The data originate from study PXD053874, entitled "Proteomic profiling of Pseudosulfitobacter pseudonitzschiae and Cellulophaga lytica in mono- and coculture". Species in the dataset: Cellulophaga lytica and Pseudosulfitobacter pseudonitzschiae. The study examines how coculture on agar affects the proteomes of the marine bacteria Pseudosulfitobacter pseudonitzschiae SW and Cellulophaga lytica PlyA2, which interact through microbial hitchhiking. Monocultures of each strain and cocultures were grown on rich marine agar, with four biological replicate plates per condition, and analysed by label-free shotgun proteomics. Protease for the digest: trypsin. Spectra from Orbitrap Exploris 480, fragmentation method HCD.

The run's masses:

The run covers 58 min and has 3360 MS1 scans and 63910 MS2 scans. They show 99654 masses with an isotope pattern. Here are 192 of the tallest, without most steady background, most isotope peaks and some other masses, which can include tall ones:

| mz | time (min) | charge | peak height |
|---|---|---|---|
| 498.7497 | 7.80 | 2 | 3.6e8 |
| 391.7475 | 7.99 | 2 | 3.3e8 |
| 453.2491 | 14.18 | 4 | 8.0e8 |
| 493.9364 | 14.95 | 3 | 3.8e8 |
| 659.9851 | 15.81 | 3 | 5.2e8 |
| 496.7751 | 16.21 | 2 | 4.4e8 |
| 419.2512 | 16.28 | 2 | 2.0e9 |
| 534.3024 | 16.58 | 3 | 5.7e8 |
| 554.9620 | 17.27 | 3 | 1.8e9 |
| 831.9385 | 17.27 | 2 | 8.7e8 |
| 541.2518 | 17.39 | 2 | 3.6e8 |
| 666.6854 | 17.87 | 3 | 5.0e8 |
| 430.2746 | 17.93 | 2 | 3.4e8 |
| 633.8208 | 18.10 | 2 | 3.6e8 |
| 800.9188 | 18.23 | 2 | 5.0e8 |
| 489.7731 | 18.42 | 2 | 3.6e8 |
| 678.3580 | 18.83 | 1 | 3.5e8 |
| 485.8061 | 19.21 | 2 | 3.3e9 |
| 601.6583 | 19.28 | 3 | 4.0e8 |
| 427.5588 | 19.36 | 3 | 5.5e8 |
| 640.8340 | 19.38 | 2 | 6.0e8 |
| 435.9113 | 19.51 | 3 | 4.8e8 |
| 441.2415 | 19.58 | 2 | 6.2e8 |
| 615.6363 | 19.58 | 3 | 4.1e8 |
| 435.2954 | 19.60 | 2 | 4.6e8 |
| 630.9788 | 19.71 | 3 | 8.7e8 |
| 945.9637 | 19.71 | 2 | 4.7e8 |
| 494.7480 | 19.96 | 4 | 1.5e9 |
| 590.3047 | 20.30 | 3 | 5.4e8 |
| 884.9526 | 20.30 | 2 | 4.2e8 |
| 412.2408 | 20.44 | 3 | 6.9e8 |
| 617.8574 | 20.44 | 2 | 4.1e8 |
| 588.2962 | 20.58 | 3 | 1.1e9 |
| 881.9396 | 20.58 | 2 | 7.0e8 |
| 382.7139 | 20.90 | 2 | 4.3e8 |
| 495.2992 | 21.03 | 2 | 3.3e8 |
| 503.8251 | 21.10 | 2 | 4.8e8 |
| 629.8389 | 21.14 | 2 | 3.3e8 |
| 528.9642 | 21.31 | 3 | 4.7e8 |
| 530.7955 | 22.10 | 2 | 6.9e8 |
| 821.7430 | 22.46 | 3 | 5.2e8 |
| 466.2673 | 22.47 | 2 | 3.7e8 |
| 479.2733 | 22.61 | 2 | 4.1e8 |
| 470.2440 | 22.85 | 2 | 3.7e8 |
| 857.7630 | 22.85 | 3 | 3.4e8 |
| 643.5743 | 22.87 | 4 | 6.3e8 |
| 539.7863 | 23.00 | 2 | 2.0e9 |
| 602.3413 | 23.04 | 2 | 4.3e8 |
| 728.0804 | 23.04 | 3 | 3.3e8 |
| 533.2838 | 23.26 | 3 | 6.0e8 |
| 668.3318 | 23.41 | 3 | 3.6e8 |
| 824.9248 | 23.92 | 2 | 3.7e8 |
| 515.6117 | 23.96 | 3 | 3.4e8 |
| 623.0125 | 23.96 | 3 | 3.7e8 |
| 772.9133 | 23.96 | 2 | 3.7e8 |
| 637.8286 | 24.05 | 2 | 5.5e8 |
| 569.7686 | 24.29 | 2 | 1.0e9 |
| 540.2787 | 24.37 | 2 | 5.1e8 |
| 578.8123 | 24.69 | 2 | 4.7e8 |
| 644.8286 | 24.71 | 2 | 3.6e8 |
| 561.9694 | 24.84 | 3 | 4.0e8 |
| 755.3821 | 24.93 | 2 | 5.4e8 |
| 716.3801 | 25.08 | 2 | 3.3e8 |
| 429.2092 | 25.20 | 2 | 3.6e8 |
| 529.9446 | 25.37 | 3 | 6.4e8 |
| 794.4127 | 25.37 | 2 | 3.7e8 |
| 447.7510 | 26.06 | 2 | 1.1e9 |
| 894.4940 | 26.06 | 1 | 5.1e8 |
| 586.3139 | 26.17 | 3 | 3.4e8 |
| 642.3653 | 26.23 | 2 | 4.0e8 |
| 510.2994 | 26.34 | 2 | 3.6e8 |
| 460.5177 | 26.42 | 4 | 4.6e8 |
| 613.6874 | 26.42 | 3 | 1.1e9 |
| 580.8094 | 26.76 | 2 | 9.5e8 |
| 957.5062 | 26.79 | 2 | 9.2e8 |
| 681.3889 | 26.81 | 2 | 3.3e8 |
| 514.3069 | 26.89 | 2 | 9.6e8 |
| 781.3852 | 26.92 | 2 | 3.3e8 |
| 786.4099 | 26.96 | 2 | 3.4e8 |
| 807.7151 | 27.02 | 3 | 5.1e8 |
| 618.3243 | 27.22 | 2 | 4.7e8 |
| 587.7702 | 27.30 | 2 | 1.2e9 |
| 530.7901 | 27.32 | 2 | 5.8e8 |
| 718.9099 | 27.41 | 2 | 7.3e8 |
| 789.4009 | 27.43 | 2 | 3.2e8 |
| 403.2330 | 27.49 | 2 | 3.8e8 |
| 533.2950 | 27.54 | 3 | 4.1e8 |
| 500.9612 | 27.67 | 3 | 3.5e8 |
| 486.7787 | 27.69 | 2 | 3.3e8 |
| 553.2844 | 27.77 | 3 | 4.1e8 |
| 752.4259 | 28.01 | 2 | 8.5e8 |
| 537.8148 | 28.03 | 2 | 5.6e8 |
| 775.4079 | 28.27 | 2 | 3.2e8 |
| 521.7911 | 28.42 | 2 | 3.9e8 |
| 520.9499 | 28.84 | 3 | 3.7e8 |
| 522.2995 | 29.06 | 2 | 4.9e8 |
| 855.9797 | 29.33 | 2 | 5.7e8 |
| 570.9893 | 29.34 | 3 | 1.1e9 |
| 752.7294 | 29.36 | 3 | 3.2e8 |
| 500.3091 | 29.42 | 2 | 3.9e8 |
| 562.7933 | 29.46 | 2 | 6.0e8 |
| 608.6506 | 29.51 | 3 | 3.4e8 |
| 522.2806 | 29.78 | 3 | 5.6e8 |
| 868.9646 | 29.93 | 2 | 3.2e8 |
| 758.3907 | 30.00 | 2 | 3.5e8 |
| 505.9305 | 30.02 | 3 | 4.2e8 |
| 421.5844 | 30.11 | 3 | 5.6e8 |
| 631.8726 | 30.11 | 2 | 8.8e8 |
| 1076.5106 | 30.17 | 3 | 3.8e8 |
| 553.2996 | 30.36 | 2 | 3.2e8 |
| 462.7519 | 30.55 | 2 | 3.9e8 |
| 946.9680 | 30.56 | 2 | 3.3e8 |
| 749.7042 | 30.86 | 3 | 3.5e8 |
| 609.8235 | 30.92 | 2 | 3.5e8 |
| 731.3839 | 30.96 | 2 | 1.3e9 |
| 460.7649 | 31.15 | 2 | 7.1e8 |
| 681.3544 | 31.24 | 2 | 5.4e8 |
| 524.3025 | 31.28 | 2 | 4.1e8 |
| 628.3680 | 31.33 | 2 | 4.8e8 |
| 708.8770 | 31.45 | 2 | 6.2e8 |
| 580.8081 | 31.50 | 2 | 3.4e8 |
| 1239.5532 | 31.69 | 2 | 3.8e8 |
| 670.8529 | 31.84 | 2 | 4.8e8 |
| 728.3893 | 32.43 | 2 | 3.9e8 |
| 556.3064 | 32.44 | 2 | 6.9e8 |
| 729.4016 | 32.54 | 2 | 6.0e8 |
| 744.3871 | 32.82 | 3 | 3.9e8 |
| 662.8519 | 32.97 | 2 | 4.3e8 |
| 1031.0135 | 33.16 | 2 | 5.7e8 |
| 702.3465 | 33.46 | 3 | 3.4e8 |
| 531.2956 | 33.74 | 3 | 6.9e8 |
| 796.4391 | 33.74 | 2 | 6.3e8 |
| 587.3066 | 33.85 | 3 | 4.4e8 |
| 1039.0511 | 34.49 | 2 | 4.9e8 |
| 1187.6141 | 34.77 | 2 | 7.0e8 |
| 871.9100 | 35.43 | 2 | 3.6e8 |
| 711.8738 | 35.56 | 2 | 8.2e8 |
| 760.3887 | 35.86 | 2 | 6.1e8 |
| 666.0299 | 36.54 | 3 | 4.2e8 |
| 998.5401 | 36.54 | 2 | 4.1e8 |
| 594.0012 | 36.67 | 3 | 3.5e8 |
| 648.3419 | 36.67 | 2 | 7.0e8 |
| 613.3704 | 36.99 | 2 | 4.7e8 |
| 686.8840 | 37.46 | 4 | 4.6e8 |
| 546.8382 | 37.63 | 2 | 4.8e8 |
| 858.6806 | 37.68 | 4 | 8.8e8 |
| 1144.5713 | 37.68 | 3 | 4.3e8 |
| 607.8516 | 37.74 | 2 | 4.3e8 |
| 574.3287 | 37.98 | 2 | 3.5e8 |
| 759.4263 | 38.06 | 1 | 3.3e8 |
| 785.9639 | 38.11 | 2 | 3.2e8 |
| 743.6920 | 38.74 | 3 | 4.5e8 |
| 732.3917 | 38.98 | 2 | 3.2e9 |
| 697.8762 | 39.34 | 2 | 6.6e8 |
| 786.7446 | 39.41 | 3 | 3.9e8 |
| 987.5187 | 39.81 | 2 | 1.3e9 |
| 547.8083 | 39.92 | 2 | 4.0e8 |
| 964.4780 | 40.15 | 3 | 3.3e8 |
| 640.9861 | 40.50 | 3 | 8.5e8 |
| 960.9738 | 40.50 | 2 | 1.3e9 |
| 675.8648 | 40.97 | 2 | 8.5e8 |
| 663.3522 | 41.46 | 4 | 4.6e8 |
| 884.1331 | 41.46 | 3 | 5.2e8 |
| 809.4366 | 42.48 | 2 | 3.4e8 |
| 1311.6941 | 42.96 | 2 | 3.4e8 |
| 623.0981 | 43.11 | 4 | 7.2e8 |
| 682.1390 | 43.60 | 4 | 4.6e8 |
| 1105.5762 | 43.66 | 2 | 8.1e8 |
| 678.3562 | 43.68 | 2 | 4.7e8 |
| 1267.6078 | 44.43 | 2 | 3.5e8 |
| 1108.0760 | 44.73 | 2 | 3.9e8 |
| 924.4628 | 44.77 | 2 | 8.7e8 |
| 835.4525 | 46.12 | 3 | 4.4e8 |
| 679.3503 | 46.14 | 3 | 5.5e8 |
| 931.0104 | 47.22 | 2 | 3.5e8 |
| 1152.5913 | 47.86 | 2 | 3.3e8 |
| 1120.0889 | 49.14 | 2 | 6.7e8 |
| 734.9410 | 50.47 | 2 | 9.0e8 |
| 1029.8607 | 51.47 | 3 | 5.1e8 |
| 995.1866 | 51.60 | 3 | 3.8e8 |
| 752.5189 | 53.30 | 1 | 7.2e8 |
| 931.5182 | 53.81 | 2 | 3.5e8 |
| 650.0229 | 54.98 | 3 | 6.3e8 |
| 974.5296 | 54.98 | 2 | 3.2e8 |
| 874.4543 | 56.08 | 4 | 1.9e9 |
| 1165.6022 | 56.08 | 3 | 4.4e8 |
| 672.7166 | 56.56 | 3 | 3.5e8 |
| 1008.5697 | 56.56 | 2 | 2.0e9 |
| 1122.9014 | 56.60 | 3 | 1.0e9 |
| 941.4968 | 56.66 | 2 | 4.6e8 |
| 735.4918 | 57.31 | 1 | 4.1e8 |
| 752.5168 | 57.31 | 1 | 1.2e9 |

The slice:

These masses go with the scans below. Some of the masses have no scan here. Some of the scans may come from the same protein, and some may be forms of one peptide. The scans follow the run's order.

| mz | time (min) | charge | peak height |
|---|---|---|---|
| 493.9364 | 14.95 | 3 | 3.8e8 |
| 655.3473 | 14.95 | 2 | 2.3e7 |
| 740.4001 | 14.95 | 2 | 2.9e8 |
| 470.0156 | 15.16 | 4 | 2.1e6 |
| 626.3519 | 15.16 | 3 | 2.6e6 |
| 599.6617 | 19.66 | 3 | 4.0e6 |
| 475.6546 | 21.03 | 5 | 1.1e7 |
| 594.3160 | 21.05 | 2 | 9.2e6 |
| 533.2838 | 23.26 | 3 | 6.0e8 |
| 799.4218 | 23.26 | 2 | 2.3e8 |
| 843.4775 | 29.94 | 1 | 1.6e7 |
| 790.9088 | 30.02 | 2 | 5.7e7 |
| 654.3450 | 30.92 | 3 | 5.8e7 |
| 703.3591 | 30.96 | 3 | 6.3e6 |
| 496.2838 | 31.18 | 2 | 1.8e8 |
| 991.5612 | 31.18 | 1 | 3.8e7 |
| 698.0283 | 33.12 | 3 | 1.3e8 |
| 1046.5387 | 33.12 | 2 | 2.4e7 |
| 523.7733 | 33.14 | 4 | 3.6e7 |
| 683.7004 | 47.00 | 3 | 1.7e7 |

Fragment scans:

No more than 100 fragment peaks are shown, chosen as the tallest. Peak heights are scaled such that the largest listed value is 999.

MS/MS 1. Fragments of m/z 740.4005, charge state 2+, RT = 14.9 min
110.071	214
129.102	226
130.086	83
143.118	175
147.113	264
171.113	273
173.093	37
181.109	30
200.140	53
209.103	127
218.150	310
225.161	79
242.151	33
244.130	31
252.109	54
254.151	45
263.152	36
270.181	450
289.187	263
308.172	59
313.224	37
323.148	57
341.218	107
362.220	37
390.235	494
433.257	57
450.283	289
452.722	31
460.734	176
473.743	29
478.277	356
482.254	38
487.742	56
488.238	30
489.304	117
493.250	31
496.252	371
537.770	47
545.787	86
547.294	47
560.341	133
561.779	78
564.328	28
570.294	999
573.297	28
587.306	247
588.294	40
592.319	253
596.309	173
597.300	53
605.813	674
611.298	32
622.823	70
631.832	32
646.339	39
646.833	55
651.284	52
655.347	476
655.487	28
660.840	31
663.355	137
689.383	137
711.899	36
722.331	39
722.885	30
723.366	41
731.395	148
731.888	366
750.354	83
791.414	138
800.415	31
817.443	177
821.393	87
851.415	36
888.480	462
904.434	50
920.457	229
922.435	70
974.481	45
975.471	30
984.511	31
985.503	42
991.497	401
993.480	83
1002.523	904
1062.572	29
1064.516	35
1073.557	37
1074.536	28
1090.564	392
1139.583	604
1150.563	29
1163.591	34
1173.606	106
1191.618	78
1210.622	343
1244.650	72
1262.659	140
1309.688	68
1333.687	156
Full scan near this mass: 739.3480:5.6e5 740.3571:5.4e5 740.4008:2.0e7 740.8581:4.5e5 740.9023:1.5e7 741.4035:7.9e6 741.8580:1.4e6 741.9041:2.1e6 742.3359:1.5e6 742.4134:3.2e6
Fragment annotation: imm. H (110.071), y1-H2O (129.102), y1-NH3 (130.086), a2 (143.118), y1 (147.113), b2 (171.113), internal TA (173.093), internal AH-CO (181.109), y2-H2O (200.140), internal AH (209.103), y2 (218.150), internal TAA (244.130), internal HN (252.109), b3 (270.181), y3 (289.187), internal VAH (308.172), a4 (313.224), internal AHN (323.148), b4 (341.218), y4 (390.235), a5 (450.283), b9++ (460.734), b5 (478.277), b10-NH3++ (487.742), y5 (489.304), y10-NH3++ (493.250), b10++ (496.252), b11++ (545.787), y6 (560.341), y11-NH3++ (561.779), a6 (564.328), y11++ (570.294), b12-H2O++ (587.306), b6 (592.319), b12++ (596.309), y12-NH3++ (597.300), y12++ (605.813), b13-H2O++ (622.823), b13++ (631.832), y13-NH3++ (646.833), y13++ (655.347), b7 (663.355), y7 (689.383), precursor-H2O++ (731.395), precursor-NH3++ (731.888), b8 (791.414), y8-NH3 (800.415), y8 (817.443), y9 (888.480), b9 (920.457), y10-H2O (984.511), y10-NH3 (985.503), b10 (991.497), y10 (1002.523), a11 (1062.572), b11 (1090.564), y11 (1139.583), b12-H2O (1173.606), b12 (1191.618), y12 (1210.622), b13-H2O (1244.650), b13 (1262.659), y13 (1309.688), b14 (1333.687)
First choice: GIVAHNAQEAVTAAK - almost certain, 99%
From: Succinate--CoA ligase [ADP-forming] subunit beta (sucC, F0RFX9)

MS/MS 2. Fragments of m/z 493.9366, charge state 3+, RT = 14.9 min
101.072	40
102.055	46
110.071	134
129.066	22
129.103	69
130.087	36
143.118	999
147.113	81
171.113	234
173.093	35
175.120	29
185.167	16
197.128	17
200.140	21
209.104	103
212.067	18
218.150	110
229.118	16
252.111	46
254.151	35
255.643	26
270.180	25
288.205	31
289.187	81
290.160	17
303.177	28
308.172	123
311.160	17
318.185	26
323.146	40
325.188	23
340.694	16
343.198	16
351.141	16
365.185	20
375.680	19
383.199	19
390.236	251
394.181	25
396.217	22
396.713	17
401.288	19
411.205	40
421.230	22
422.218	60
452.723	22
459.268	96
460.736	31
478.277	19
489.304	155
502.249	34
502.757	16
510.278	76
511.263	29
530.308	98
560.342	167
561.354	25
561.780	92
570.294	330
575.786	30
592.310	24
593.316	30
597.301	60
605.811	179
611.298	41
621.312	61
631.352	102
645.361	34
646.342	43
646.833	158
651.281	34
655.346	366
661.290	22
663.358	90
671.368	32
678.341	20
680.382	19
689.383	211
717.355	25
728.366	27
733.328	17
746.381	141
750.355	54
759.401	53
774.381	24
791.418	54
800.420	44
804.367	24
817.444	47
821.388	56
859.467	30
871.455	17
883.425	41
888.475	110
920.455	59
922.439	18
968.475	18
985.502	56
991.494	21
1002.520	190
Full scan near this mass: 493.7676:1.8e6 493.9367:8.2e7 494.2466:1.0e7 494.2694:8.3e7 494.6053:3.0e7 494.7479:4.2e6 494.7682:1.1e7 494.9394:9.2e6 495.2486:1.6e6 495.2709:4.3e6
Same neutral mass as scan 1, in a different charge state and at about the same time. Shared peaks include scan 1's y6, y7, y8, y9, y10, y11++, y12++ and y13++.
Fragment annotation: imm. Q (101.072), imm. E (102.055), imm. H (110.071), y1-H2O (129.103), y1-NH3 (130.087), a2 (143.118), y1 (147.113), b2 (171.113), internal TA (173.093), y2-H2O (200.140), internal AH (209.104), y2 (218.150), internal HN (252.111), b3 (270.180), y3 (289.187), internal VAH (308.172), internal AHN (323.146), internal AVTA (343.198), y4 (390.236), internal AHNA (394.181), b8++ (396.217), internal VAHN (422.218), b9++ (460.736), b5 (478.277), y5 (489.304), y6 (560.342), y11-NH3++ (561.780), y11++ (570.294), y12-NH3++ (597.301), y12++ (605.811), y13-NH3++ (646.833), y13++ (655.346), b7 (663.358), y7-H2O (671.368), y7 (689.383), b8-NH3 (774.381), b8 (791.418), y8-NH3 (800.420), y8 (817.444), y9-NH3 (871.455), y9 (888.475), b9 (920.455), y10-NH3 (985.502), b10 (991.494), y10 (1002.520)
First choice: GIVAHNAQEAVTAAK - almost certain, 99%
From: Succinate--CoA ligase [ADP-forming] subunit beta (sucC, F0RFX9)
Likely interfering peptide: GALDTAGVAGR (2+, m/z 494.27): b2 (129.066), y1 (175.120), y3 (303.177), y5 (459.268), y6 (530.308), y7 (631.352), y8 (746.381), y9 (859.467)

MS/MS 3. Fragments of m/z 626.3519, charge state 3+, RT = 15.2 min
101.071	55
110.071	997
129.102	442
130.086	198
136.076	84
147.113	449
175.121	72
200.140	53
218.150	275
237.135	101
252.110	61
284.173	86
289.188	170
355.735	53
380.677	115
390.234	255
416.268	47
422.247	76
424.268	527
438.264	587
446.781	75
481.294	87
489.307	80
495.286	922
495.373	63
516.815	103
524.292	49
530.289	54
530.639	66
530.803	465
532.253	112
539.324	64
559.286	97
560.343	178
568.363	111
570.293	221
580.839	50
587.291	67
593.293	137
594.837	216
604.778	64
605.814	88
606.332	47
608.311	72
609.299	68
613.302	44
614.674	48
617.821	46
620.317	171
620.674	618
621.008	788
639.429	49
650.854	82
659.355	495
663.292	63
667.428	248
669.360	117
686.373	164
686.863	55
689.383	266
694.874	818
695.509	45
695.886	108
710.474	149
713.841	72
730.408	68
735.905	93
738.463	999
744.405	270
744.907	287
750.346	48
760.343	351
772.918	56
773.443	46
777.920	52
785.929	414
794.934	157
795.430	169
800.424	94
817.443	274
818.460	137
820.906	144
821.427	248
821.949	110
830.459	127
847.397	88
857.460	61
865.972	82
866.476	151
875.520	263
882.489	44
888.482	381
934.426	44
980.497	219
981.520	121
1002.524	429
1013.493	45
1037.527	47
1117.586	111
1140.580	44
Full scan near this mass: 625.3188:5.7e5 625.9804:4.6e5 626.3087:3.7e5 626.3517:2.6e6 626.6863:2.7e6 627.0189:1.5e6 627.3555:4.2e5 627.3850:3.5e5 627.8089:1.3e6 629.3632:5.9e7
Compared with scan 2, the neutral mass is about 397.25 Da heavier. The peaks in common include scan 2's y5, y6, y7, y8, y9, y10, y11++ and y12++. Shifted by that mass, divided by the ion's charge: scan 2's b2 to 568.363 (b5 here), b3 to 667.428 (b6 here), b5 to 875.520 (b8 here), b8++ to 594.837 (b11++ here), b9++ to 659.355 (b12++ here).
Fragment annotation: imm. Q (101.071), imm. H (110.071), y1-H2O (129.102), y1-NH3 (130.086), y1 (147.113), y2-H2O (200.140), y2 (218.150), internal HN (252.110), y3 (289.188), y4 (390.234), b8++ (438.264), y5 (489.307), b9++ (495.286), b10++ (530.803), y6 (560.343), b5 (568.363), y11++ (570.293), b11++ (594.837), y12++ (605.814), precursor-NH3+++ (620.674), precursor-NH3+++ M+1 (621.008), a6 (639.429), b12-NH3++ (650.854), b12++ (659.355), b6 (667.428), b13-NH3++ (686.373), y7 (689.383), b13++ (694.874), b14-NH3++ (735.905), b7 (738.463), b14++ (744.405), b14++ M+1 (744.907), b15-H2O++ (785.929), b15++ (794.934), b15++ M+1 (795.430), y8-NH3 (800.424), y8 (817.443), y16++ (818.460), b16-NH3++ (821.949), b16++ (830.459), b17-NH3++ (857.460), b17++ (865.972), b17++ M+1 (866.476), b8 (875.520), y17++ (882.489), y9 (888.482), y10 (1002.524)
First choice: IQRGIVAHNAQEAVTAAK - almost certain, 99%
From: Succinate--CoA ligase [ADP-forming] subunit beta (sucC, F0RFX9)

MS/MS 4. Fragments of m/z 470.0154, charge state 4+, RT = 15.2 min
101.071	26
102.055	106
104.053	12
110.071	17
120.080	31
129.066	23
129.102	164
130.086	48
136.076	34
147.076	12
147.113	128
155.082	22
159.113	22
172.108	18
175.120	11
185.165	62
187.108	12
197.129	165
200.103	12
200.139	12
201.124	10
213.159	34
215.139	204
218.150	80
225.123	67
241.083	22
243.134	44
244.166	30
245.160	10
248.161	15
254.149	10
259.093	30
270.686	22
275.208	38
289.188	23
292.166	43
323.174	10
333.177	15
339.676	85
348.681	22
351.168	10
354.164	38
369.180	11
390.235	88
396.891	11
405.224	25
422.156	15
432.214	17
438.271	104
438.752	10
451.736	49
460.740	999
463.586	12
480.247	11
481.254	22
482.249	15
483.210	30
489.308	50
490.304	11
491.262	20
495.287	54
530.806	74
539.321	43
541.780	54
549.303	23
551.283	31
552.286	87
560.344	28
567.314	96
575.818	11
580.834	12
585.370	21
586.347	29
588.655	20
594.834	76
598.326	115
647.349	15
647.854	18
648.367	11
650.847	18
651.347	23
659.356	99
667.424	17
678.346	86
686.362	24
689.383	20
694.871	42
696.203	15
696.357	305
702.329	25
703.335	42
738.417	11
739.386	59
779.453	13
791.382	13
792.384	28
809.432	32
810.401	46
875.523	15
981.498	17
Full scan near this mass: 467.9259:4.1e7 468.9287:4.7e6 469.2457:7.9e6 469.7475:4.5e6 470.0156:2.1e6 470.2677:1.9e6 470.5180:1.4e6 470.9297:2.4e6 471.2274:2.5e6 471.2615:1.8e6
Same neutral mass as scan 3, at another charge and at about the same time. Shared peaks include that scan's b13++, y1, y2, y3, y4, y5, y6 and y7.
Fragment annotation: imm. Q (101.071), imm. E (102.055), imm. H (110.071), y1-H2O (129.102), y1-NH3 (130.086), y1 (147.113), y4-NH3++ (187.108), y2-H2O (200.139), y2-NH3 (201.124), y2 (218.150), b2-NH3 (225.123), y5++ (245.160), y3 (289.188), y4 (390.235), b11+++ (396.891), b8++ (438.271), b13+++ (463.586), y5 (489.308), b9++ (495.287), b10++ (530.806), y6 (560.344), y17+++ (588.655), b11++ (594.834), b12-NH3++ (650.847), b12-NH3++ M+1 (651.347), b12++ (659.356), b6 (667.424), b13-NH3++ (686.362), y7 (689.383), b13++ (694.871), b8 (875.523)
First choice: IQRGIVAHNAQEAVTAAK - almost certain, 99%
From: Succinate--CoA ligase [ADP-forming] subunit beta (sucC, F0RFX9)

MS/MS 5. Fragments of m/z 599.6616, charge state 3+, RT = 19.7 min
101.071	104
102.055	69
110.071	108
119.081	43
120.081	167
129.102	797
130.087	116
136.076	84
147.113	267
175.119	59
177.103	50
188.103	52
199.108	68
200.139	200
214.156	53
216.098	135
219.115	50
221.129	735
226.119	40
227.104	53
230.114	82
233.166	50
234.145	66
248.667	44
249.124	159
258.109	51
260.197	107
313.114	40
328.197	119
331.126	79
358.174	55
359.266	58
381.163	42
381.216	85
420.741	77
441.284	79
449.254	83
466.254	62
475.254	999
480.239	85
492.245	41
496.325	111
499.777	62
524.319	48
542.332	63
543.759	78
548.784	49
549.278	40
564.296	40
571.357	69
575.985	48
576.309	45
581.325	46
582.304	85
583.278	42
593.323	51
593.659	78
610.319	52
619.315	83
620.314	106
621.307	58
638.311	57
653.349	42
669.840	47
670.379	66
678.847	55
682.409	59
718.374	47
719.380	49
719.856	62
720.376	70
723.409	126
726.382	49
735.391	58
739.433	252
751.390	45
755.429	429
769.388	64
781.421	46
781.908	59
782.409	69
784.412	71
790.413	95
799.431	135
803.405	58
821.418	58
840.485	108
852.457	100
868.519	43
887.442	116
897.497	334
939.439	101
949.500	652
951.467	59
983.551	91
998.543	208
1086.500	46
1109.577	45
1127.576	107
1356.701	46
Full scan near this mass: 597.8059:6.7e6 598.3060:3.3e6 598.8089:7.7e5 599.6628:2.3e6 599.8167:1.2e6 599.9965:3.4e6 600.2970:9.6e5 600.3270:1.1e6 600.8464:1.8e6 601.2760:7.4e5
Fragment annotation: imm. Q (101.071), imm. E (102.055), imm. H (110.071), y1-H2O (129.102), y1-NH3 (130.087), y1 (147.113), b2 (200.139), internal GTG (216.098), y4++ (248.667), y2 (260.197), b3 (328.197), y3 (359.266), y7++ (420.741), b4 (441.284), y8++ (449.254), internal GWHV (480.239), y4 (496.325), y9++ (499.777), b5-H2O (524.319), b5 (542.332), b11-H2O++ (549.278), y10++ (564.296), y15+++ (575.985), precursor-H2O+++ (593.659), y11-H2O++ (619.315), b6-NH3 (653.349), y12-H2O++ (669.840), b6 (670.379), y12++ (678.847), y5 (682.409), b13++ (719.856), y13-H2O++ (726.382), y13++ (735.391), y6 (739.433), b14++ (769.388), b7-H2O (781.421), b7-NH3 (782.409), y14-H2O++ (790.413), b7 (799.431), y7 (840.485), y8 (897.497), y9 (998.543), y10-H2O (1109.577), y10 (1127.576), y12 (1356.701)
First choice: AKQLTQETGTGWHVIK - almost certain, 99%
From: Succinate--CoA ligase [ADP-forming] subunit beta (sucC, F0RFX9)

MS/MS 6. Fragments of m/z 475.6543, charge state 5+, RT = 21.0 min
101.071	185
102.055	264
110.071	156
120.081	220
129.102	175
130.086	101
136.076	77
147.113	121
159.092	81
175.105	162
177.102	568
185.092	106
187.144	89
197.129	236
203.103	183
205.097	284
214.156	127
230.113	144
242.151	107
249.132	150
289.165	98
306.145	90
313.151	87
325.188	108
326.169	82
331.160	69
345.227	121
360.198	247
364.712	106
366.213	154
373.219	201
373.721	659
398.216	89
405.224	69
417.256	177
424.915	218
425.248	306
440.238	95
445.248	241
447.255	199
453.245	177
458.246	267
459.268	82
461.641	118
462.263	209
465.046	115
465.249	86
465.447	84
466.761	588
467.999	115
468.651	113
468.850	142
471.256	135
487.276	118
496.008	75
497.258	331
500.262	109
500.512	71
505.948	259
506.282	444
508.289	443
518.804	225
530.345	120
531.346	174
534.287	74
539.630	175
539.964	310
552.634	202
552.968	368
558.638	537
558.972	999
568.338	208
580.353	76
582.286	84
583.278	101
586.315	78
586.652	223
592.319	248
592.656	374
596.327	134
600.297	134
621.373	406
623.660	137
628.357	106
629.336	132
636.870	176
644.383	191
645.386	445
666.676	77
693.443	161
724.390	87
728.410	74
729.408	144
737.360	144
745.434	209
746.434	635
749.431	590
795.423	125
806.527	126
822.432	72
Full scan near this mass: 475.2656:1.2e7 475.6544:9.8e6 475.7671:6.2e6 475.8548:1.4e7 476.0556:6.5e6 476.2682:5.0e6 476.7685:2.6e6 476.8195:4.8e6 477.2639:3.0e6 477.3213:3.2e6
Fragment annotation: a1 (101.071), imm. E (102.055), imm. H (110.071), imm. W (159.092), a2 (214.156), b2 (242.151), y5++ (249.132), y3 (289.165), b3-H2O (325.188), b3-NH3 (326.169), y4 (360.198), y8++ (398.216), y12+++ (424.915), y12+++ M+1 (425.248), b4-H2O (453.245), y9++ (462.263), b4 (471.256), y5 (497.258), y14+++ (505.948), y14+++ M+1 (506.282), y10++ (518.804), y15+++ (539.630), y15+++ M+1 (539.964), y16+++ (558.638), y16+++ M+1 (558.972), y11++ (568.338), b5-H2O (582.286), b5-NH3 (583.278), y17+++ (592.319), y17+++ M+1 (592.656), y6 (596.327), b5 (600.297), y12-NH3++ (628.357), y12++ (636.870), y7 (724.390), y8 (795.423)
First choice: QLTQETGTGWHVIKAQVHAGGR - almost certain, 99%
From: Succinate--CoA ligase [ADP-forming] subunit beta (sucC, F0RFX9)
Likely interfering peptide: TTQIYGIR (2+, m/z 476.26): b2 (203.103), b3 (331.160), y3 (345.227), y4 (508.289), y5 (621.373), y6 (749.431)

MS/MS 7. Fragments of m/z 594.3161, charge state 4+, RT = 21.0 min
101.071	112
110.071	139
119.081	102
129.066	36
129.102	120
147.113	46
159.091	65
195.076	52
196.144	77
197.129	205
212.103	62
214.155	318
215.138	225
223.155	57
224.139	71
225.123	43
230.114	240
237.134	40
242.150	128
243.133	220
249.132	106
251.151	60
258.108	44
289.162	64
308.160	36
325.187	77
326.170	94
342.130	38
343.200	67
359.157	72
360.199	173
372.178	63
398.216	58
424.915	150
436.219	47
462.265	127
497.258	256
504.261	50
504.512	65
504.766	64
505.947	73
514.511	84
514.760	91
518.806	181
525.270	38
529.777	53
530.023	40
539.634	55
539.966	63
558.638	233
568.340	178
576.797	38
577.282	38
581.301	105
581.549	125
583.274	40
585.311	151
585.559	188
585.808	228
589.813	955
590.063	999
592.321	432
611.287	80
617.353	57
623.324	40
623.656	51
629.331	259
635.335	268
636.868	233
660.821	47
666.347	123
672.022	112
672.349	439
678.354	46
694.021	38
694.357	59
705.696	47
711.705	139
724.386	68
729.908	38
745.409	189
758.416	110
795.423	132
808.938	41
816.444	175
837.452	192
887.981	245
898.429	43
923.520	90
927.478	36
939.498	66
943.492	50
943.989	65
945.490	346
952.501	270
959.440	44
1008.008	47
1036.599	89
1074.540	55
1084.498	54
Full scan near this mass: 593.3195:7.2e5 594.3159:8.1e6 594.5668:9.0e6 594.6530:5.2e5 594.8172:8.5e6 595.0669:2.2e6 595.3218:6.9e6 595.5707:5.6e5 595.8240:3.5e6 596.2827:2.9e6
Same neutral mass as scan 6, in a different charge state and at about the same time. Recurring here: that scan's y10++, y11++, y12++, y12+++, y14+++, y15+++, y16+++ and y17+++.
Fragment annotation: a1 (101.071), imm. H (110.071), internal AG (129.066), imm. W (159.091), internal LT-H2O (197.129), internal TQ-H2O (212.103), a2 (214.155), internal LT (215.138), b2-H2O (224.139), b2-NH3 (225.123), internal TQ (230.114), internal HV (237.134), b2 (242.150), y5++ (249.132), internal QE (258.108), y3 (289.162), b3-H2O (325.187), b3-NH3 (326.170), b3 (343.200), internal TQE (359.157), y4 (360.199), y8++ (398.216), y12+++ (424.915), y9++ (462.265), y5 (497.258), y14+++ (505.947), y10++ (518.806), y15+++ (539.634), y15+++ M+1 (539.966), y16+++ (558.638), y11++ (568.340), b5-NH3 (583.274), precursor-H2O++++ (589.813), precursor-NH3++++ (590.063), y17+++ (592.321), b11-H2O++ (611.287), y18+++ (635.335), y12++ (636.868), b12-H2O++ (660.821), b18+++ (672.349), y20+++ (711.705), y7 (724.386), y13++ (729.908), y14++ (758.416), y8 (795.423), y15++ (808.938), y16++ (837.452), y17++ (887.981), b9-H2O (898.429), y9 (923.520), b17++ (939.498), y18-H2O++ (943.492), y18-NH3++ (943.989), y18++ (952.501), y10 (1036.599), b10-H2O (1084.498)
First choice: QLTQETGTGWHVIKAQVHAGGR - almost certain, 99%
From: Succinate--CoA ligase [ADP-forming] subunit beta (sucC, F0RFX9)

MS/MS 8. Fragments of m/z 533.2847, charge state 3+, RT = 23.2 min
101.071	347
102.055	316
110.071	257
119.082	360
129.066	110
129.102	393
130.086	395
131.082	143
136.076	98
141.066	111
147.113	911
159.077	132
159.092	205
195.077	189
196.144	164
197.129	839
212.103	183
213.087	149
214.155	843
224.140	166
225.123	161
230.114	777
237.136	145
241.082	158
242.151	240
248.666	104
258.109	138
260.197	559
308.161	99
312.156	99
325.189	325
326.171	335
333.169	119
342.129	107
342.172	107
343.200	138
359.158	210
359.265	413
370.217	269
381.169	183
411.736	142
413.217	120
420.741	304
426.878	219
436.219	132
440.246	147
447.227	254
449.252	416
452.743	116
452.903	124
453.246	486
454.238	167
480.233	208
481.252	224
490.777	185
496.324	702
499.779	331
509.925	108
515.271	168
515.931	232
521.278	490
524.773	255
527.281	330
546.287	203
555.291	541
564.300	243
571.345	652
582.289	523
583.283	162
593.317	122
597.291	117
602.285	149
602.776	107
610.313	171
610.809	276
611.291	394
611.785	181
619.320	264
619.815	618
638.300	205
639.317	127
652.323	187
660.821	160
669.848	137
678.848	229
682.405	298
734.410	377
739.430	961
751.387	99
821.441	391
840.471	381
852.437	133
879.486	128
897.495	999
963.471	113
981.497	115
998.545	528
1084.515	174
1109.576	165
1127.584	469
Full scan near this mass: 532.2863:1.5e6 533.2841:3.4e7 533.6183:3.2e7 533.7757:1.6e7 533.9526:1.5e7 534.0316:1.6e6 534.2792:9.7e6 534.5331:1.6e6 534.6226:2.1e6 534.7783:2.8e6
Relative to scan 5, the neutral mass is about 199.13 Da lighter. Recurring here: that scan's y7++, y8, y8++, y9, y9++, y10, y10++ and y12++. Shifted by that mass: that scan's b4 to 242.151 (b2 here), b5 to 343.200 (b3 here).
Fragment annotation: a1 (101.071), imm. E (102.055), imm. H (110.071), y1-H2O (129.102), y1-NH3 (130.086), internal TG-CO (131.082), internal TG-H2O (141.066), y1 (147.113), internal TG (159.077), imm. W (159.092), internal TQ-H2O (212.103), a2 (214.155), b2-H2O (224.140), b2-NH3 (225.123), internal TQ (230.114), internal HV (237.136), b2 (242.151), y4++ (248.666), internal QE (258.109), y2 (260.197), b3-H2O (325.189), b3-NH3 (326.171), b3 (343.200), internal TQE (359.158), y3 (359.265), y6++ (370.217), internal GWH (381.169), y7-H2O++ (411.736), y7++ (420.741), y8-H2O++ (440.246), y8++ (449.252), y12+++ (452.903), b4-H2O (453.246), internal GWHV (480.233), y4 (496.324), y9++ (499.779), precursor-H2O+++ (527.281), y10-H2O++ (555.291), y10++ (564.300), b5-H2O (582.289), b11-H2O++ (611.291), b11-NH3++ (611.785), y11-H2O++ (619.320), y11-NH3++ (619.815), b12-H2O++ (660.821), y12-H2O++ (669.848), y12++ (678.848), y5 (682.405), y6 (739.430), y7 (840.471), y8-H2O (879.486), y8 (897.495), y9 (998.545), b10-H2O (1084.515), y10-H2O (1109.576), y10 (1127.584)
First choice: QLTQETGTGWHVIK - almost certain, 99%
From: Succinate--CoA ligase [ADP-forming] subunit beta (sucC, F0RFX9)

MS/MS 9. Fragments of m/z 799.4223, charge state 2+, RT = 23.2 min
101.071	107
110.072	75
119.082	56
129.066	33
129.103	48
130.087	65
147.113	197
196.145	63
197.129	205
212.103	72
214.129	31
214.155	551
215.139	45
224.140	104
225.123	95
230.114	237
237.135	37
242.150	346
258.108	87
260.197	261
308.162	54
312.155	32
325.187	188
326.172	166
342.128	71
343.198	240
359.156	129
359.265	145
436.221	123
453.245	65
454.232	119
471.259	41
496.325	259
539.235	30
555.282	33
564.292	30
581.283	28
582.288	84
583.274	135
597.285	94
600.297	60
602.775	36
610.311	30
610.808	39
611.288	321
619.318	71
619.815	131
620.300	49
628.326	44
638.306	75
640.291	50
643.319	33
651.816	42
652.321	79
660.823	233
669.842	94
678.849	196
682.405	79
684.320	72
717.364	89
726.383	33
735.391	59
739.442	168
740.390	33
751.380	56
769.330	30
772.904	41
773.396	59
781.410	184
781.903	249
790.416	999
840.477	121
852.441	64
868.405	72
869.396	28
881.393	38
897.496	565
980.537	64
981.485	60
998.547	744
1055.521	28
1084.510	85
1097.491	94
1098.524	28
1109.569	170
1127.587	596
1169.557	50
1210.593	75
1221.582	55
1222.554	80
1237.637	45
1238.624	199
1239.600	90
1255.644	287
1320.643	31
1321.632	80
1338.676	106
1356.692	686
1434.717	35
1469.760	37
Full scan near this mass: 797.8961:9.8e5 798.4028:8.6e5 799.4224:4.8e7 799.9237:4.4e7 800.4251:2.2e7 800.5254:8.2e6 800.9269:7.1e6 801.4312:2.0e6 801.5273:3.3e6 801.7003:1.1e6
Same neutral mass as scan 8, in a different charge state and at about the same time. Recurring here: scan 8's y4, y5, y7, y8, y9, y10, y10++ and y12++.
Fragment annotation: a1 (101.071), imm. H (110.072), y1-H2O (129.103), y1-NH3 (130.087), y1 (147.113), internal LT-H2O (197.129), internal TQ-H2O (212.103), a2 (214.155), internal LT (215.139), b2-H2O (224.140), b2-NH3 (225.123), internal TQ (230.114), internal HV (237.135), b2 (242.150), internal QE (258.108), y2 (260.197), b3-H2O (325.187), b3-NH3 (326.172), b3 (343.198), internal TQE (359.156), y3 (359.265), b4-H2O (453.245), b4-NH3 (454.232), b4 (471.259), y4 (496.325), y10++ (564.292), b5-H2O (582.288), b5-NH3 (583.274), b5 (600.297), b11-H2O++ (611.288), y11-H2O++ (619.318), y11-NH3++ (619.815), y11++ (628.326), b12-H2O++ (660.823), y12-H2O++ (669.842), y12++ (678.849), y5 (682.405), b6-NH3 (684.320), b13-H2O++ (717.364), y13-H2O++ (726.383), y13++ (735.391), precursor-H2O++ (790.416), y7 (840.477), y8 (897.496), y9-H2O (980.537), y9 (998.547), b10-H2O (1084.510), y10-H2O (1109.569), y10 (1127.587), b11-NH3 (1222.554), y11-H2O (1237.637), y11-NH3 (1238.624), y11 (1255.644), b12-H2O (1320.643), y12-H2O (1338.676), y12 (1356.692)
First choice: QLTQETGTGWHVIK - almost certain, 99%
From: Succinate--CoA ligase [ADP-forming] subunit beta (sucC, F0RFX9)

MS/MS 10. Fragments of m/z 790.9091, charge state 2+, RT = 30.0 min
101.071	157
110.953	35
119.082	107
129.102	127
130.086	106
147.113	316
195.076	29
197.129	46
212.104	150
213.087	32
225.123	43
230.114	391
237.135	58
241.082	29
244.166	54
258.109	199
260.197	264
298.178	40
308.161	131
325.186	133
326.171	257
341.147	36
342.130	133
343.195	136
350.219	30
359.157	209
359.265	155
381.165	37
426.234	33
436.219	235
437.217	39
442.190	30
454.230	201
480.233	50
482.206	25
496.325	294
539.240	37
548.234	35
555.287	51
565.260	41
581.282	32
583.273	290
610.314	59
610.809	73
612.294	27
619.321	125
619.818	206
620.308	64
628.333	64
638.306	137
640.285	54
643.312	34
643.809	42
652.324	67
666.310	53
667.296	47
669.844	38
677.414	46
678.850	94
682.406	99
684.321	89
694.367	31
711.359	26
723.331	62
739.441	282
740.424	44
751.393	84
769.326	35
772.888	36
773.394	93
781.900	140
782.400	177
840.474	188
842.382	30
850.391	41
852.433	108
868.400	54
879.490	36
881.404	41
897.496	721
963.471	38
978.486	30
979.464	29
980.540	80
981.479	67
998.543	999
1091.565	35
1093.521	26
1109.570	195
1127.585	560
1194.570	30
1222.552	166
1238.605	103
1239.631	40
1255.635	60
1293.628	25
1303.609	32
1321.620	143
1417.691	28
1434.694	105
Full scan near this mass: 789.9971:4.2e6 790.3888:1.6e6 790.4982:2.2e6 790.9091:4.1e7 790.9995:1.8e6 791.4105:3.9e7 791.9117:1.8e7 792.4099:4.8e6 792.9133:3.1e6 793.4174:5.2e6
Relative to scan 9, the neutral mass is about 17.03 Da lighter. The peaks in common include scan 9's y4, y5, y7, y8, y9, y10, y11 and y12++. Moved by the same mass: that scan's b2 to 225.123, b3 to 326.171, b4 to 454.230, b5 to 583.273.
Fragment annotation: imm. Q (101.071), y1-H2O (129.102), y1-NH3 (130.086), y1 (147.113), a2 (197.129), internal TQ-H2O (212.104), b2 (225.123), internal TQ (230.114), internal HV (237.135), internal QE (258.109), y2 (260.197), a3 (298.178), b3-H2O (308.161), b3 (326.171), internal TQE-H2O (341.147), internal HVI (350.219), internal TQE (359.157), y3 (359.265), internal GWH (381.165), a4 (426.234), b4-H2O (436.219), b4 (454.230), internal GWHV (480.233), y4 (496.325), y10-H2O++ (555.287), b5-H2O (565.260), b5 (583.273), y11-H2O++ (619.321), y11-NH3++ (619.818), b6-H2O (666.310), b6-NH3 (667.296), y12-H2O++ (669.844), y12++ (678.850), y5 (682.406), b6 (684.321), b7-H2O (723.331), precursor-H2O++ (781.900), precursor-NH3++ (782.400), y7 (840.474), b8 (842.382), y8-H2O (879.490), b9-H2O (881.404), y8 (897.496), y9-H2O (980.540), y9 (998.543), y10-H2O (1109.570), y10 (1127.585), b11 (1222.552), y11 (1255.635), a12 (1293.628), b12-H2O (1303.609), b12 (1321.620), b13 (1434.694)
First choice: [Gln->pyro-Glu]-QLTQETGTGWHVIK - almost certain, 99%
From: Succinate--CoA ligase [ADP-forming] subunit beta (sucC, F0RFX9)

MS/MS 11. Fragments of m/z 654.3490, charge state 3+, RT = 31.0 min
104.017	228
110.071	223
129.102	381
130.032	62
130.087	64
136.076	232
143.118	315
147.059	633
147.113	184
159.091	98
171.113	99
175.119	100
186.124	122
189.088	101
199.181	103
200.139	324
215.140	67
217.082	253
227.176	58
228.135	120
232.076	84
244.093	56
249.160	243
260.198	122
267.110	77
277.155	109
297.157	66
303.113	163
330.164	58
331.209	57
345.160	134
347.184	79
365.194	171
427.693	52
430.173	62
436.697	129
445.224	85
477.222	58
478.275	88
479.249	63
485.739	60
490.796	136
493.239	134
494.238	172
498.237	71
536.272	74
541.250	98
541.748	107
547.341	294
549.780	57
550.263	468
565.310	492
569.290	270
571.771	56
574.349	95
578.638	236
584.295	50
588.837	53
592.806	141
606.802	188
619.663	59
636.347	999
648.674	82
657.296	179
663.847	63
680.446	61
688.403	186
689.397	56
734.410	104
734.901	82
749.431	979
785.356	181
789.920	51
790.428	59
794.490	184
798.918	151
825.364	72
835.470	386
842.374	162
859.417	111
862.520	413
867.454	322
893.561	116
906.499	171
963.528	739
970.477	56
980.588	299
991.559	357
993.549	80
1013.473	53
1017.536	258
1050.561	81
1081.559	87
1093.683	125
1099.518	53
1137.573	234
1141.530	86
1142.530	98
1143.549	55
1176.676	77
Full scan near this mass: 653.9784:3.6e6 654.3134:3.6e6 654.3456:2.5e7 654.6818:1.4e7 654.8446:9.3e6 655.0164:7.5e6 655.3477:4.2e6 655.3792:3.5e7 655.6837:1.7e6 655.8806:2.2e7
Fragment annotation: imm. H (110.071), imm. Y (136.076), y1 (175.119), internal GK (186.124), internal IL-CO (199.181), a2 (200.139), internal IL (227.176), b2 (228.135), internal HE (267.110), y3 (331.209), b3-H2O (347.184), b3 (365.194), internal HEY (430.173), b8-NH3++ (477.222), y4 (478.275), b8++ (485.739), b4 (494.238), b9-H2O++ (541.250), b9-NH3++ (541.748), b9++ (550.263), y5 (565.310), y15+++ (578.638), y11++ (588.837), b10++ (606.802), y6 (636.347), precursor-NH3+++ (648.674), b5 (657.296), y13++ (734.410), y7 (749.431), b6 (785.356), y14-H2O++ (789.920), y14-H2O++ M+1 (790.428), y14++ (798.918), b7-NH3 (825.364), b7 (842.374), y8 (862.520), y15++ (867.454), b8 (970.477), y9 (991.559), b9 (1099.518), y11 (1176.676)
First choice: NLHEYQGKEILASFGVR - almost certain, 99%
From: Succinate--CoA ligase [ADP-forming] subunit beta (sucC, F0RFX9)

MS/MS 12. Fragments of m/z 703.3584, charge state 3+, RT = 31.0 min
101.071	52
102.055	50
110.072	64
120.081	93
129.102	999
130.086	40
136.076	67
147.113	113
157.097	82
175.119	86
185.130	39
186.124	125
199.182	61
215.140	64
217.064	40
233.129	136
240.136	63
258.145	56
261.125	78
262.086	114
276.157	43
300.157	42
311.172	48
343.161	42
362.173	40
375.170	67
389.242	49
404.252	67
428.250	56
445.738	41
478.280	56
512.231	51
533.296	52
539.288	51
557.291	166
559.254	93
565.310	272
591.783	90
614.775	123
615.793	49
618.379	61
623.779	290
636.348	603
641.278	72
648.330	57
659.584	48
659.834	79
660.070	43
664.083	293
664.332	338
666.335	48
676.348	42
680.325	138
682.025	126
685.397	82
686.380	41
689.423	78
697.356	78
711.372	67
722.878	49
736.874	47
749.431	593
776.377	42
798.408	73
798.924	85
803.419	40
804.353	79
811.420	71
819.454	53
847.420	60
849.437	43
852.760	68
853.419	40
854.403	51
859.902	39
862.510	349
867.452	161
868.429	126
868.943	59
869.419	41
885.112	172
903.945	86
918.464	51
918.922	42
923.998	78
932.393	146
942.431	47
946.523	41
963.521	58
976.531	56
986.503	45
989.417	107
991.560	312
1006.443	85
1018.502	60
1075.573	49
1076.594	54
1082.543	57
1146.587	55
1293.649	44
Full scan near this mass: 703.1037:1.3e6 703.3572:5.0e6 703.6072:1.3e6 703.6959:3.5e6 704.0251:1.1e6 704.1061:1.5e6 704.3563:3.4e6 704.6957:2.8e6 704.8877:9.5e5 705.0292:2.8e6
Relative to scan 11, the neutral mass is about 147.03 Da heavier. Recurring here: scan 11's y4, y5, y6, y7, y8, y9, y14++ and y15++. Shifted by that mass: that scan's b2 to 375.170 (b3 here), b3 to 512.231 (b4 here), b4 to 641.278 (b5 here), b6 to 932.393 (b7 here), b7 to 989.417 (b8 here).
Fragment annotation: imm. Q (101.071), imm. E (102.055), imm. H (110.072), imm. F (120.081), internal GV-CO (129.102), imm. Y (136.076), internal GV (157.097), y1 (175.119), internal LA (185.130), internal GK (186.124), internal KE-H2O (240.136), internal KE (258.145), b2 (262.086), b3-CH4SO (311.172), b3 (375.170), internal GKEI (428.250), y4 (478.280), b4 (512.231), b9++ (559.254), y5 (565.310), b10-H2O++ (614.775), b10++ (623.779), y6 (636.348), b5 (641.278), b11++ (680.325), precursor-CH4SO+++ (682.025), precursor-H2O+++ (697.356), b12++ (736.874), y7 (749.431), y14++ (798.924), y8 (862.510), y15++ (867.452), y16++ (923.998), b7 (932.393), b8 (989.417), y9 (991.560)
First choice: M[Oxidation]NLHEYQGKEILASFGVR - almost certain, 99%
From: Succinate--CoA ligase [ADP-forming] subunit beta (sucC, F0RFX9)

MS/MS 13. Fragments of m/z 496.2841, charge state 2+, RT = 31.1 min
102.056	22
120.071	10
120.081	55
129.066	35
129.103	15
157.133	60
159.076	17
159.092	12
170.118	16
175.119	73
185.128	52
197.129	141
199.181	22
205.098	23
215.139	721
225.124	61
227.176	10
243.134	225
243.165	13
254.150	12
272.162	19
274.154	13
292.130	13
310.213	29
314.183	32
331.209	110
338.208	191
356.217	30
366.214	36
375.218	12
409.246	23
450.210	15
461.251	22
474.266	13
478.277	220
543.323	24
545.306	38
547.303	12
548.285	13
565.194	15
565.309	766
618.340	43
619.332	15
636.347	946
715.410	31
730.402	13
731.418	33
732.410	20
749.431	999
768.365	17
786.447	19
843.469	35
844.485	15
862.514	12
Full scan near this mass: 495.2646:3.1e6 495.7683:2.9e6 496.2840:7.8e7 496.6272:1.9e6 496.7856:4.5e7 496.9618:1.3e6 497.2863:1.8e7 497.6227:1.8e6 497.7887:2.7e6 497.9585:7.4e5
Relative to scan 11, the neutral mass is about 969.47 Da lighter. Shared peaks include that scan's y1, y3, y4, y5, y6, y7 and y8.
Fragment annotation: a1 (102.056), imm. F (120.081), internal LA-CO (157.133), internal AS (159.076), y1 (175.119), internal LA (185.128), internal IL-CO (199.181), internal FG (205.098), a2 (215.139), b2-H2O (225.124), internal IL (227.176), b2 (243.134), internal LAS-H2O (254.150), internal LAS (272.162), y5-H2O++ (274.154), internal SFG (292.130), y3-NH3 (314.183), y3 (331.209), b3-H2O (338.208), b3 (356.217), y7-H2O++ (366.214), y7++ (375.218), b4-H2O (409.246), y4-NH3 (461.251), y4 (478.277), y5-H2O (547.303), y5-NH3 (548.285), y5 (565.309), y6-H2O (618.340), y6 (636.347), y7-H2O (731.418), y7-NH3 (732.410), y7 (749.431), y8 (862.514)
First choice: EILASFGVR - almost certain, 99%
From: Succinate--CoA ligase [ADP-forming] subunit beta (sucC, F0RFX9)

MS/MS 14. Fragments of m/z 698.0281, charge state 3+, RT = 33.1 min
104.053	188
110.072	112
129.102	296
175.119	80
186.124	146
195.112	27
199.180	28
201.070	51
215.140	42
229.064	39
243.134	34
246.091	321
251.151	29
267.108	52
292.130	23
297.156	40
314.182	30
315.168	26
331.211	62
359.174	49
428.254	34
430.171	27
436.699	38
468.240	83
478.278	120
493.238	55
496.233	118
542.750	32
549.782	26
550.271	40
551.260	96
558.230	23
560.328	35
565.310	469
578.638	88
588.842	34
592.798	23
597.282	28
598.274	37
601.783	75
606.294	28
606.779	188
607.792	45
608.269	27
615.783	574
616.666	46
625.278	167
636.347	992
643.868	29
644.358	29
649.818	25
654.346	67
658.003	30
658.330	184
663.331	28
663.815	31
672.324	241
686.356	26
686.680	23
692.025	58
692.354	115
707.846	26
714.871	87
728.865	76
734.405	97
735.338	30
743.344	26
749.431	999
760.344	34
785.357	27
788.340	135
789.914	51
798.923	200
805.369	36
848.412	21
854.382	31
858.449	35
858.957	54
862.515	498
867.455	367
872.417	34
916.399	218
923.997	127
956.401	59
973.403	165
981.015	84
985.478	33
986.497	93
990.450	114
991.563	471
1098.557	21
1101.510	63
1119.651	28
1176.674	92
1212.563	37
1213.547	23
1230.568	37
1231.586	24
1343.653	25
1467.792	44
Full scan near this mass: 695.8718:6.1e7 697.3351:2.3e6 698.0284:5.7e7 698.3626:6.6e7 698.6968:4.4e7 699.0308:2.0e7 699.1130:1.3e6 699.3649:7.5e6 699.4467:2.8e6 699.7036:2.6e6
Against scan 12, this peptide measures about 15.99 Da lighter. Recurring here: that scan's y5, y6, y7, y8, y9, y14++, y15++ and y16++. Shifted by that mass: that scan's b2 to 246.091, b3 to 359.174, b4 to 496.233, b5 to 625.278, b7 to 916.399.
Fragment annotation: imm. M (104.053), imm. H (110.072), y1 (175.119), internal GK (186.124), internal EI-CO (215.140), b2-NH3 (229.064), internal EI (243.134), b2 (246.091), internal LH (251.151), internal HE (267.108), internal YQ (292.130), internal GKE-H2O (297.156), y3-NH3 (314.182), internal GKE (315.168), y3 (331.211), b3 (359.174), internal GKEI (428.254), internal HEY (430.171), a4 (468.240), y4 (478.278), b4 (496.233), b9-NH3++ (542.750), b9++ (551.260), internal HEYQ (558.230), y10++ (560.328), y5 (565.310), y15+++ (578.638), y11++ (588.842), a5 (597.282), b10-H2O++ (606.779), b10++ (615.783), b5 (625.278), y6 (636.347), y12-H2O++ (643.868), y12-NH3++ (644.358), y17+++ (654.346), b11-NH3++ (663.815), b11++ (672.324), precursor-H2O+++ (692.025), precursor-NH3+++ (692.354), b12++ (728.865), y13++ (734.405), y7 (749.431), a6 (760.344), b6 (788.340), y14-H2O++ (789.914), y14++ (798.923), y15-H2O++ (858.449), y15-H2O++ M+1 (858.957), y8 (862.515), y15++ (867.455), b7 (916.399), y16++ (923.997), b8-NH3 (956.401), y17++ (981.015), y9 (991.563), b9 (1101.510), y10 (1119.651), y11 (1176.674), b10 (1230.568), b11 (1343.653), y13 (1467.792)
First choice: MNLHEYQGKEILASFGVR - almost certain, 99%
From: Succinate--CoA ligase [ADP-forming] subunit beta (sucC, F0RFX9)

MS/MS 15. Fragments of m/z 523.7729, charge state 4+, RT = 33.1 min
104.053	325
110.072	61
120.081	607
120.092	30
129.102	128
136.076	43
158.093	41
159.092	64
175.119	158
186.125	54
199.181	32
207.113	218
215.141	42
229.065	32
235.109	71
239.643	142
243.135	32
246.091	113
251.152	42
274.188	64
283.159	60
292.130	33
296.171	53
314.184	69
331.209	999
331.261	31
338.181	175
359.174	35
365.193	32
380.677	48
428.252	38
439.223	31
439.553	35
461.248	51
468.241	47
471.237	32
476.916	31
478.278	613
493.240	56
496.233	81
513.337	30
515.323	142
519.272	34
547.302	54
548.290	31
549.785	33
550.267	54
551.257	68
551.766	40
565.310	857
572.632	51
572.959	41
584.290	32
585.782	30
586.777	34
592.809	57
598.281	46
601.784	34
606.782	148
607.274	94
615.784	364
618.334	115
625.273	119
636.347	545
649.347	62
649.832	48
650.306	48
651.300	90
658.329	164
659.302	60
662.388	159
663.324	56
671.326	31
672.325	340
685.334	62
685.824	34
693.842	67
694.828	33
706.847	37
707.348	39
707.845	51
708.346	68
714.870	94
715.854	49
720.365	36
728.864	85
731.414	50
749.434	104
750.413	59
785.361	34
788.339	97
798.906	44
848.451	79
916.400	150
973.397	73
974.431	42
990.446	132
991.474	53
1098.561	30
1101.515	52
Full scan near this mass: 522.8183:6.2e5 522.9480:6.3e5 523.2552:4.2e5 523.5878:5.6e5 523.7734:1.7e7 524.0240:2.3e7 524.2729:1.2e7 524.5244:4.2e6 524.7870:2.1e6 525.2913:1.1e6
The same neutral mass as scan 14, at another charge and at about the same time. Shared peaks include that scan's b11++, b12++, y1, y3, y4, y5, y6 and y7.
Fragment annotation: imm. M (104.053), imm. H (110.072), imm. F (120.081), imm. Y (136.076), y1-NH3 (158.093), y1 (175.119), internal GK (186.125), internal SF-CO (207.113), internal EI-CO (215.141), b2-NH3 (229.065), internal SF (235.109), y4++ (239.643), internal EI (243.135), b2 (246.091), internal LH (251.152), y2 (274.188), y5++ (283.159), internal YQ (292.130), y3-NH3 (314.184), y3 (331.209), b3 (359.174), internal NLH (365.193), internal GKEI (428.252), y4-NH3 (461.248), a4 (468.241), y4 (478.278), b4 (496.233), precursor-H2O++++ (519.272), y5-H2O (547.302), b9++ (551.257), y5 (565.310), b10-H2O++ (606.782), b10++ (615.784), y6-H2O (618.334), b5 (625.273), y6 (636.347), b11-H2O++ (663.324), b11++ (672.325), b12++ (728.864), y7-H2O (731.414), y7 (749.434), b6 (788.339), b7 (916.400), b9 (1101.515)
First choice: MNLHEYQGKEILASFGVR - almost certain, 99%
From: Succinate--CoA ligase [ADP-forming] subunit beta (sucC, F0RFX9)

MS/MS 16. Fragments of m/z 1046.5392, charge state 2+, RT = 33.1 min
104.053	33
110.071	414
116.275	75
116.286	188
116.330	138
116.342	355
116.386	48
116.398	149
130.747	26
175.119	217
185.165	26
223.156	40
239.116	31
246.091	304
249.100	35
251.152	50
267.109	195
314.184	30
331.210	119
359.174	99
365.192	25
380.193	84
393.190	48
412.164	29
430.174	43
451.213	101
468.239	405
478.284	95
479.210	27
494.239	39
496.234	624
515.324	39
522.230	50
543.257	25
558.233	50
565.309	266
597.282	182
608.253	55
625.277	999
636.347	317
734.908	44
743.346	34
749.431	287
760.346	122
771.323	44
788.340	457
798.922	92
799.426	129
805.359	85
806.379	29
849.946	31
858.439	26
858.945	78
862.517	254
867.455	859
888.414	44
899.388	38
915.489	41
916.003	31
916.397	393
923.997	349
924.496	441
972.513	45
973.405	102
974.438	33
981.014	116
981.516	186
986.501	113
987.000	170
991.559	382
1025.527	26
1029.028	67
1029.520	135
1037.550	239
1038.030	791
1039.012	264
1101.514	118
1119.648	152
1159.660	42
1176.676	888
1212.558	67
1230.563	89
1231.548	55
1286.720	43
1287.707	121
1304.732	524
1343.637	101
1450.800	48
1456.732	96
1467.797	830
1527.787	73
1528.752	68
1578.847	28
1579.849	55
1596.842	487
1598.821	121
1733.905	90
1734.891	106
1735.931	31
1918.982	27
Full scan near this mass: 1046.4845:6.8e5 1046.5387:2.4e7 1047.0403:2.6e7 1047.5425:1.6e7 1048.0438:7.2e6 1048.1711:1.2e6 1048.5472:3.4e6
The same neutral mass as scan 15, in a different charge state and at about the same time. The peaks in common include scan 15's b7, b9, y1, y3, y4, y5, y6 and y7.
Fragment annotation: imm. M (104.053), imm. H (110.071), y1 (175.119), internal LH-CO (223.156), internal HE-CO (239.116), b2 (246.091), internal HE-H2O (249.100), internal LH (251.152), internal HE (267.109), y3-NH3 (314.184), y3 (331.210), b3 (359.174), internal NLH (365.192), internal LHE (380.193), internal HEY-H2O (412.164), internal HEY (430.174), a4 (468.239), y4 (478.284), b4-NH3 (479.210), internal NLHE (494.239), b4 (496.234), internal LHEY (543.257), internal HEYQ (558.233), y5 (565.309), a5 (597.282), b5-NH3 (608.253), b5 (625.277), y6 (636.347), y7 (749.431), a6 (760.346), b6-NH3 (771.323), b6 (788.340), y14++ (798.922), y14++ M+1 (799.426), y15-H2O++ (858.439), y15-NH3++ (858.945), y8 (862.517), y15++ (867.455), y16-NH3++ (915.489), b7 (916.397), y16++ (923.997), y16++ M+1 (924.496), y17-NH3++ (972.513), y17++ (981.014), y17++ M+1 (981.516), y9 (991.559), precursor-NH3++ (1038.030), b9 (1101.514), y10 (1119.648), y11-NH3 (1159.660), y11 (1176.676), b10-H2O (1212.558), b10 (1230.563), y12-H2O (1286.720), y12-NH3 (1287.707), y12 (1304.732), b11 (1343.637), b12 (1456.732), y13 (1467.797), y14-H2O (1578.847), y14 (1596.842), y15 (1733.905)
First choice: MNLHEYQGKEILASFGVR - almost certain, 99%
From: Succinate--CoA ligase [ADP-forming] subunit beta (sucC, F0RFX9)

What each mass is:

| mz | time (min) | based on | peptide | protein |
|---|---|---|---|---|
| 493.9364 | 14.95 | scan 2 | GIVAHNAQEAVTAAK | sucC |
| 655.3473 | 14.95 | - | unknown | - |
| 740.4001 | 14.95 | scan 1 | GIVAHNAQEAVTAAK | sucC |
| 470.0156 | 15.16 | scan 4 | IQRGIVAHNAQEAVTAAK | sucC |
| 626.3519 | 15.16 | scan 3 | IQRGIVAHNAQEAVTAAK | sucC |
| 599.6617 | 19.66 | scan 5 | AKQLTQETGTGWHVIK | sucC |
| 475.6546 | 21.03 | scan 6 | QLTQETGTGWHVIKAQVHAGGR | sucC |
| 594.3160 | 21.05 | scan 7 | QLTQETGTGWHVIKAQVHAGGR | sucC |
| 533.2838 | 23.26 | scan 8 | QLTQETGTGWHVIK | sucC |
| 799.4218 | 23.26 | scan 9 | QLTQETGTGWHVIK | sucC |
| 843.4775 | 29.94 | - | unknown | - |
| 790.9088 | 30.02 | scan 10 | [Gln->pyro-Glu]-QLTQETGTGWHVIK | sucC |
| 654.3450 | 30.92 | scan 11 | NLHEYQGKEILASFGVR | sucC |
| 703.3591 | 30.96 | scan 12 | M[Oxidation]NLHEYQGKEILASFGVR | sucC |
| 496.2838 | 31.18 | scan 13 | EILASFGVR | sucC |
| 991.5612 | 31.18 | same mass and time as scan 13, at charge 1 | EILASFGVR | sucC |
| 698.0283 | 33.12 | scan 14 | MNLHEYQGKEILASFGVR | sucC |
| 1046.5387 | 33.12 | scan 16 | MNLHEYQGKEILASFGVR | sucC |
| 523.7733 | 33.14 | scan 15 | MNLHEYQGKEILASFGVR | sucC |
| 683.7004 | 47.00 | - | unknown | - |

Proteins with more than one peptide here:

- Scans 1, 2, 3, 4, 5, 6, 7, 8, 9, 10, 11, 12, 13, 14, 15 and 16: 8 peptides of Succinate--CoA ligase [ADP-forming] subunit beta (sucC, F0RFX9). These scans cover residues 1-58 of its 396 residues.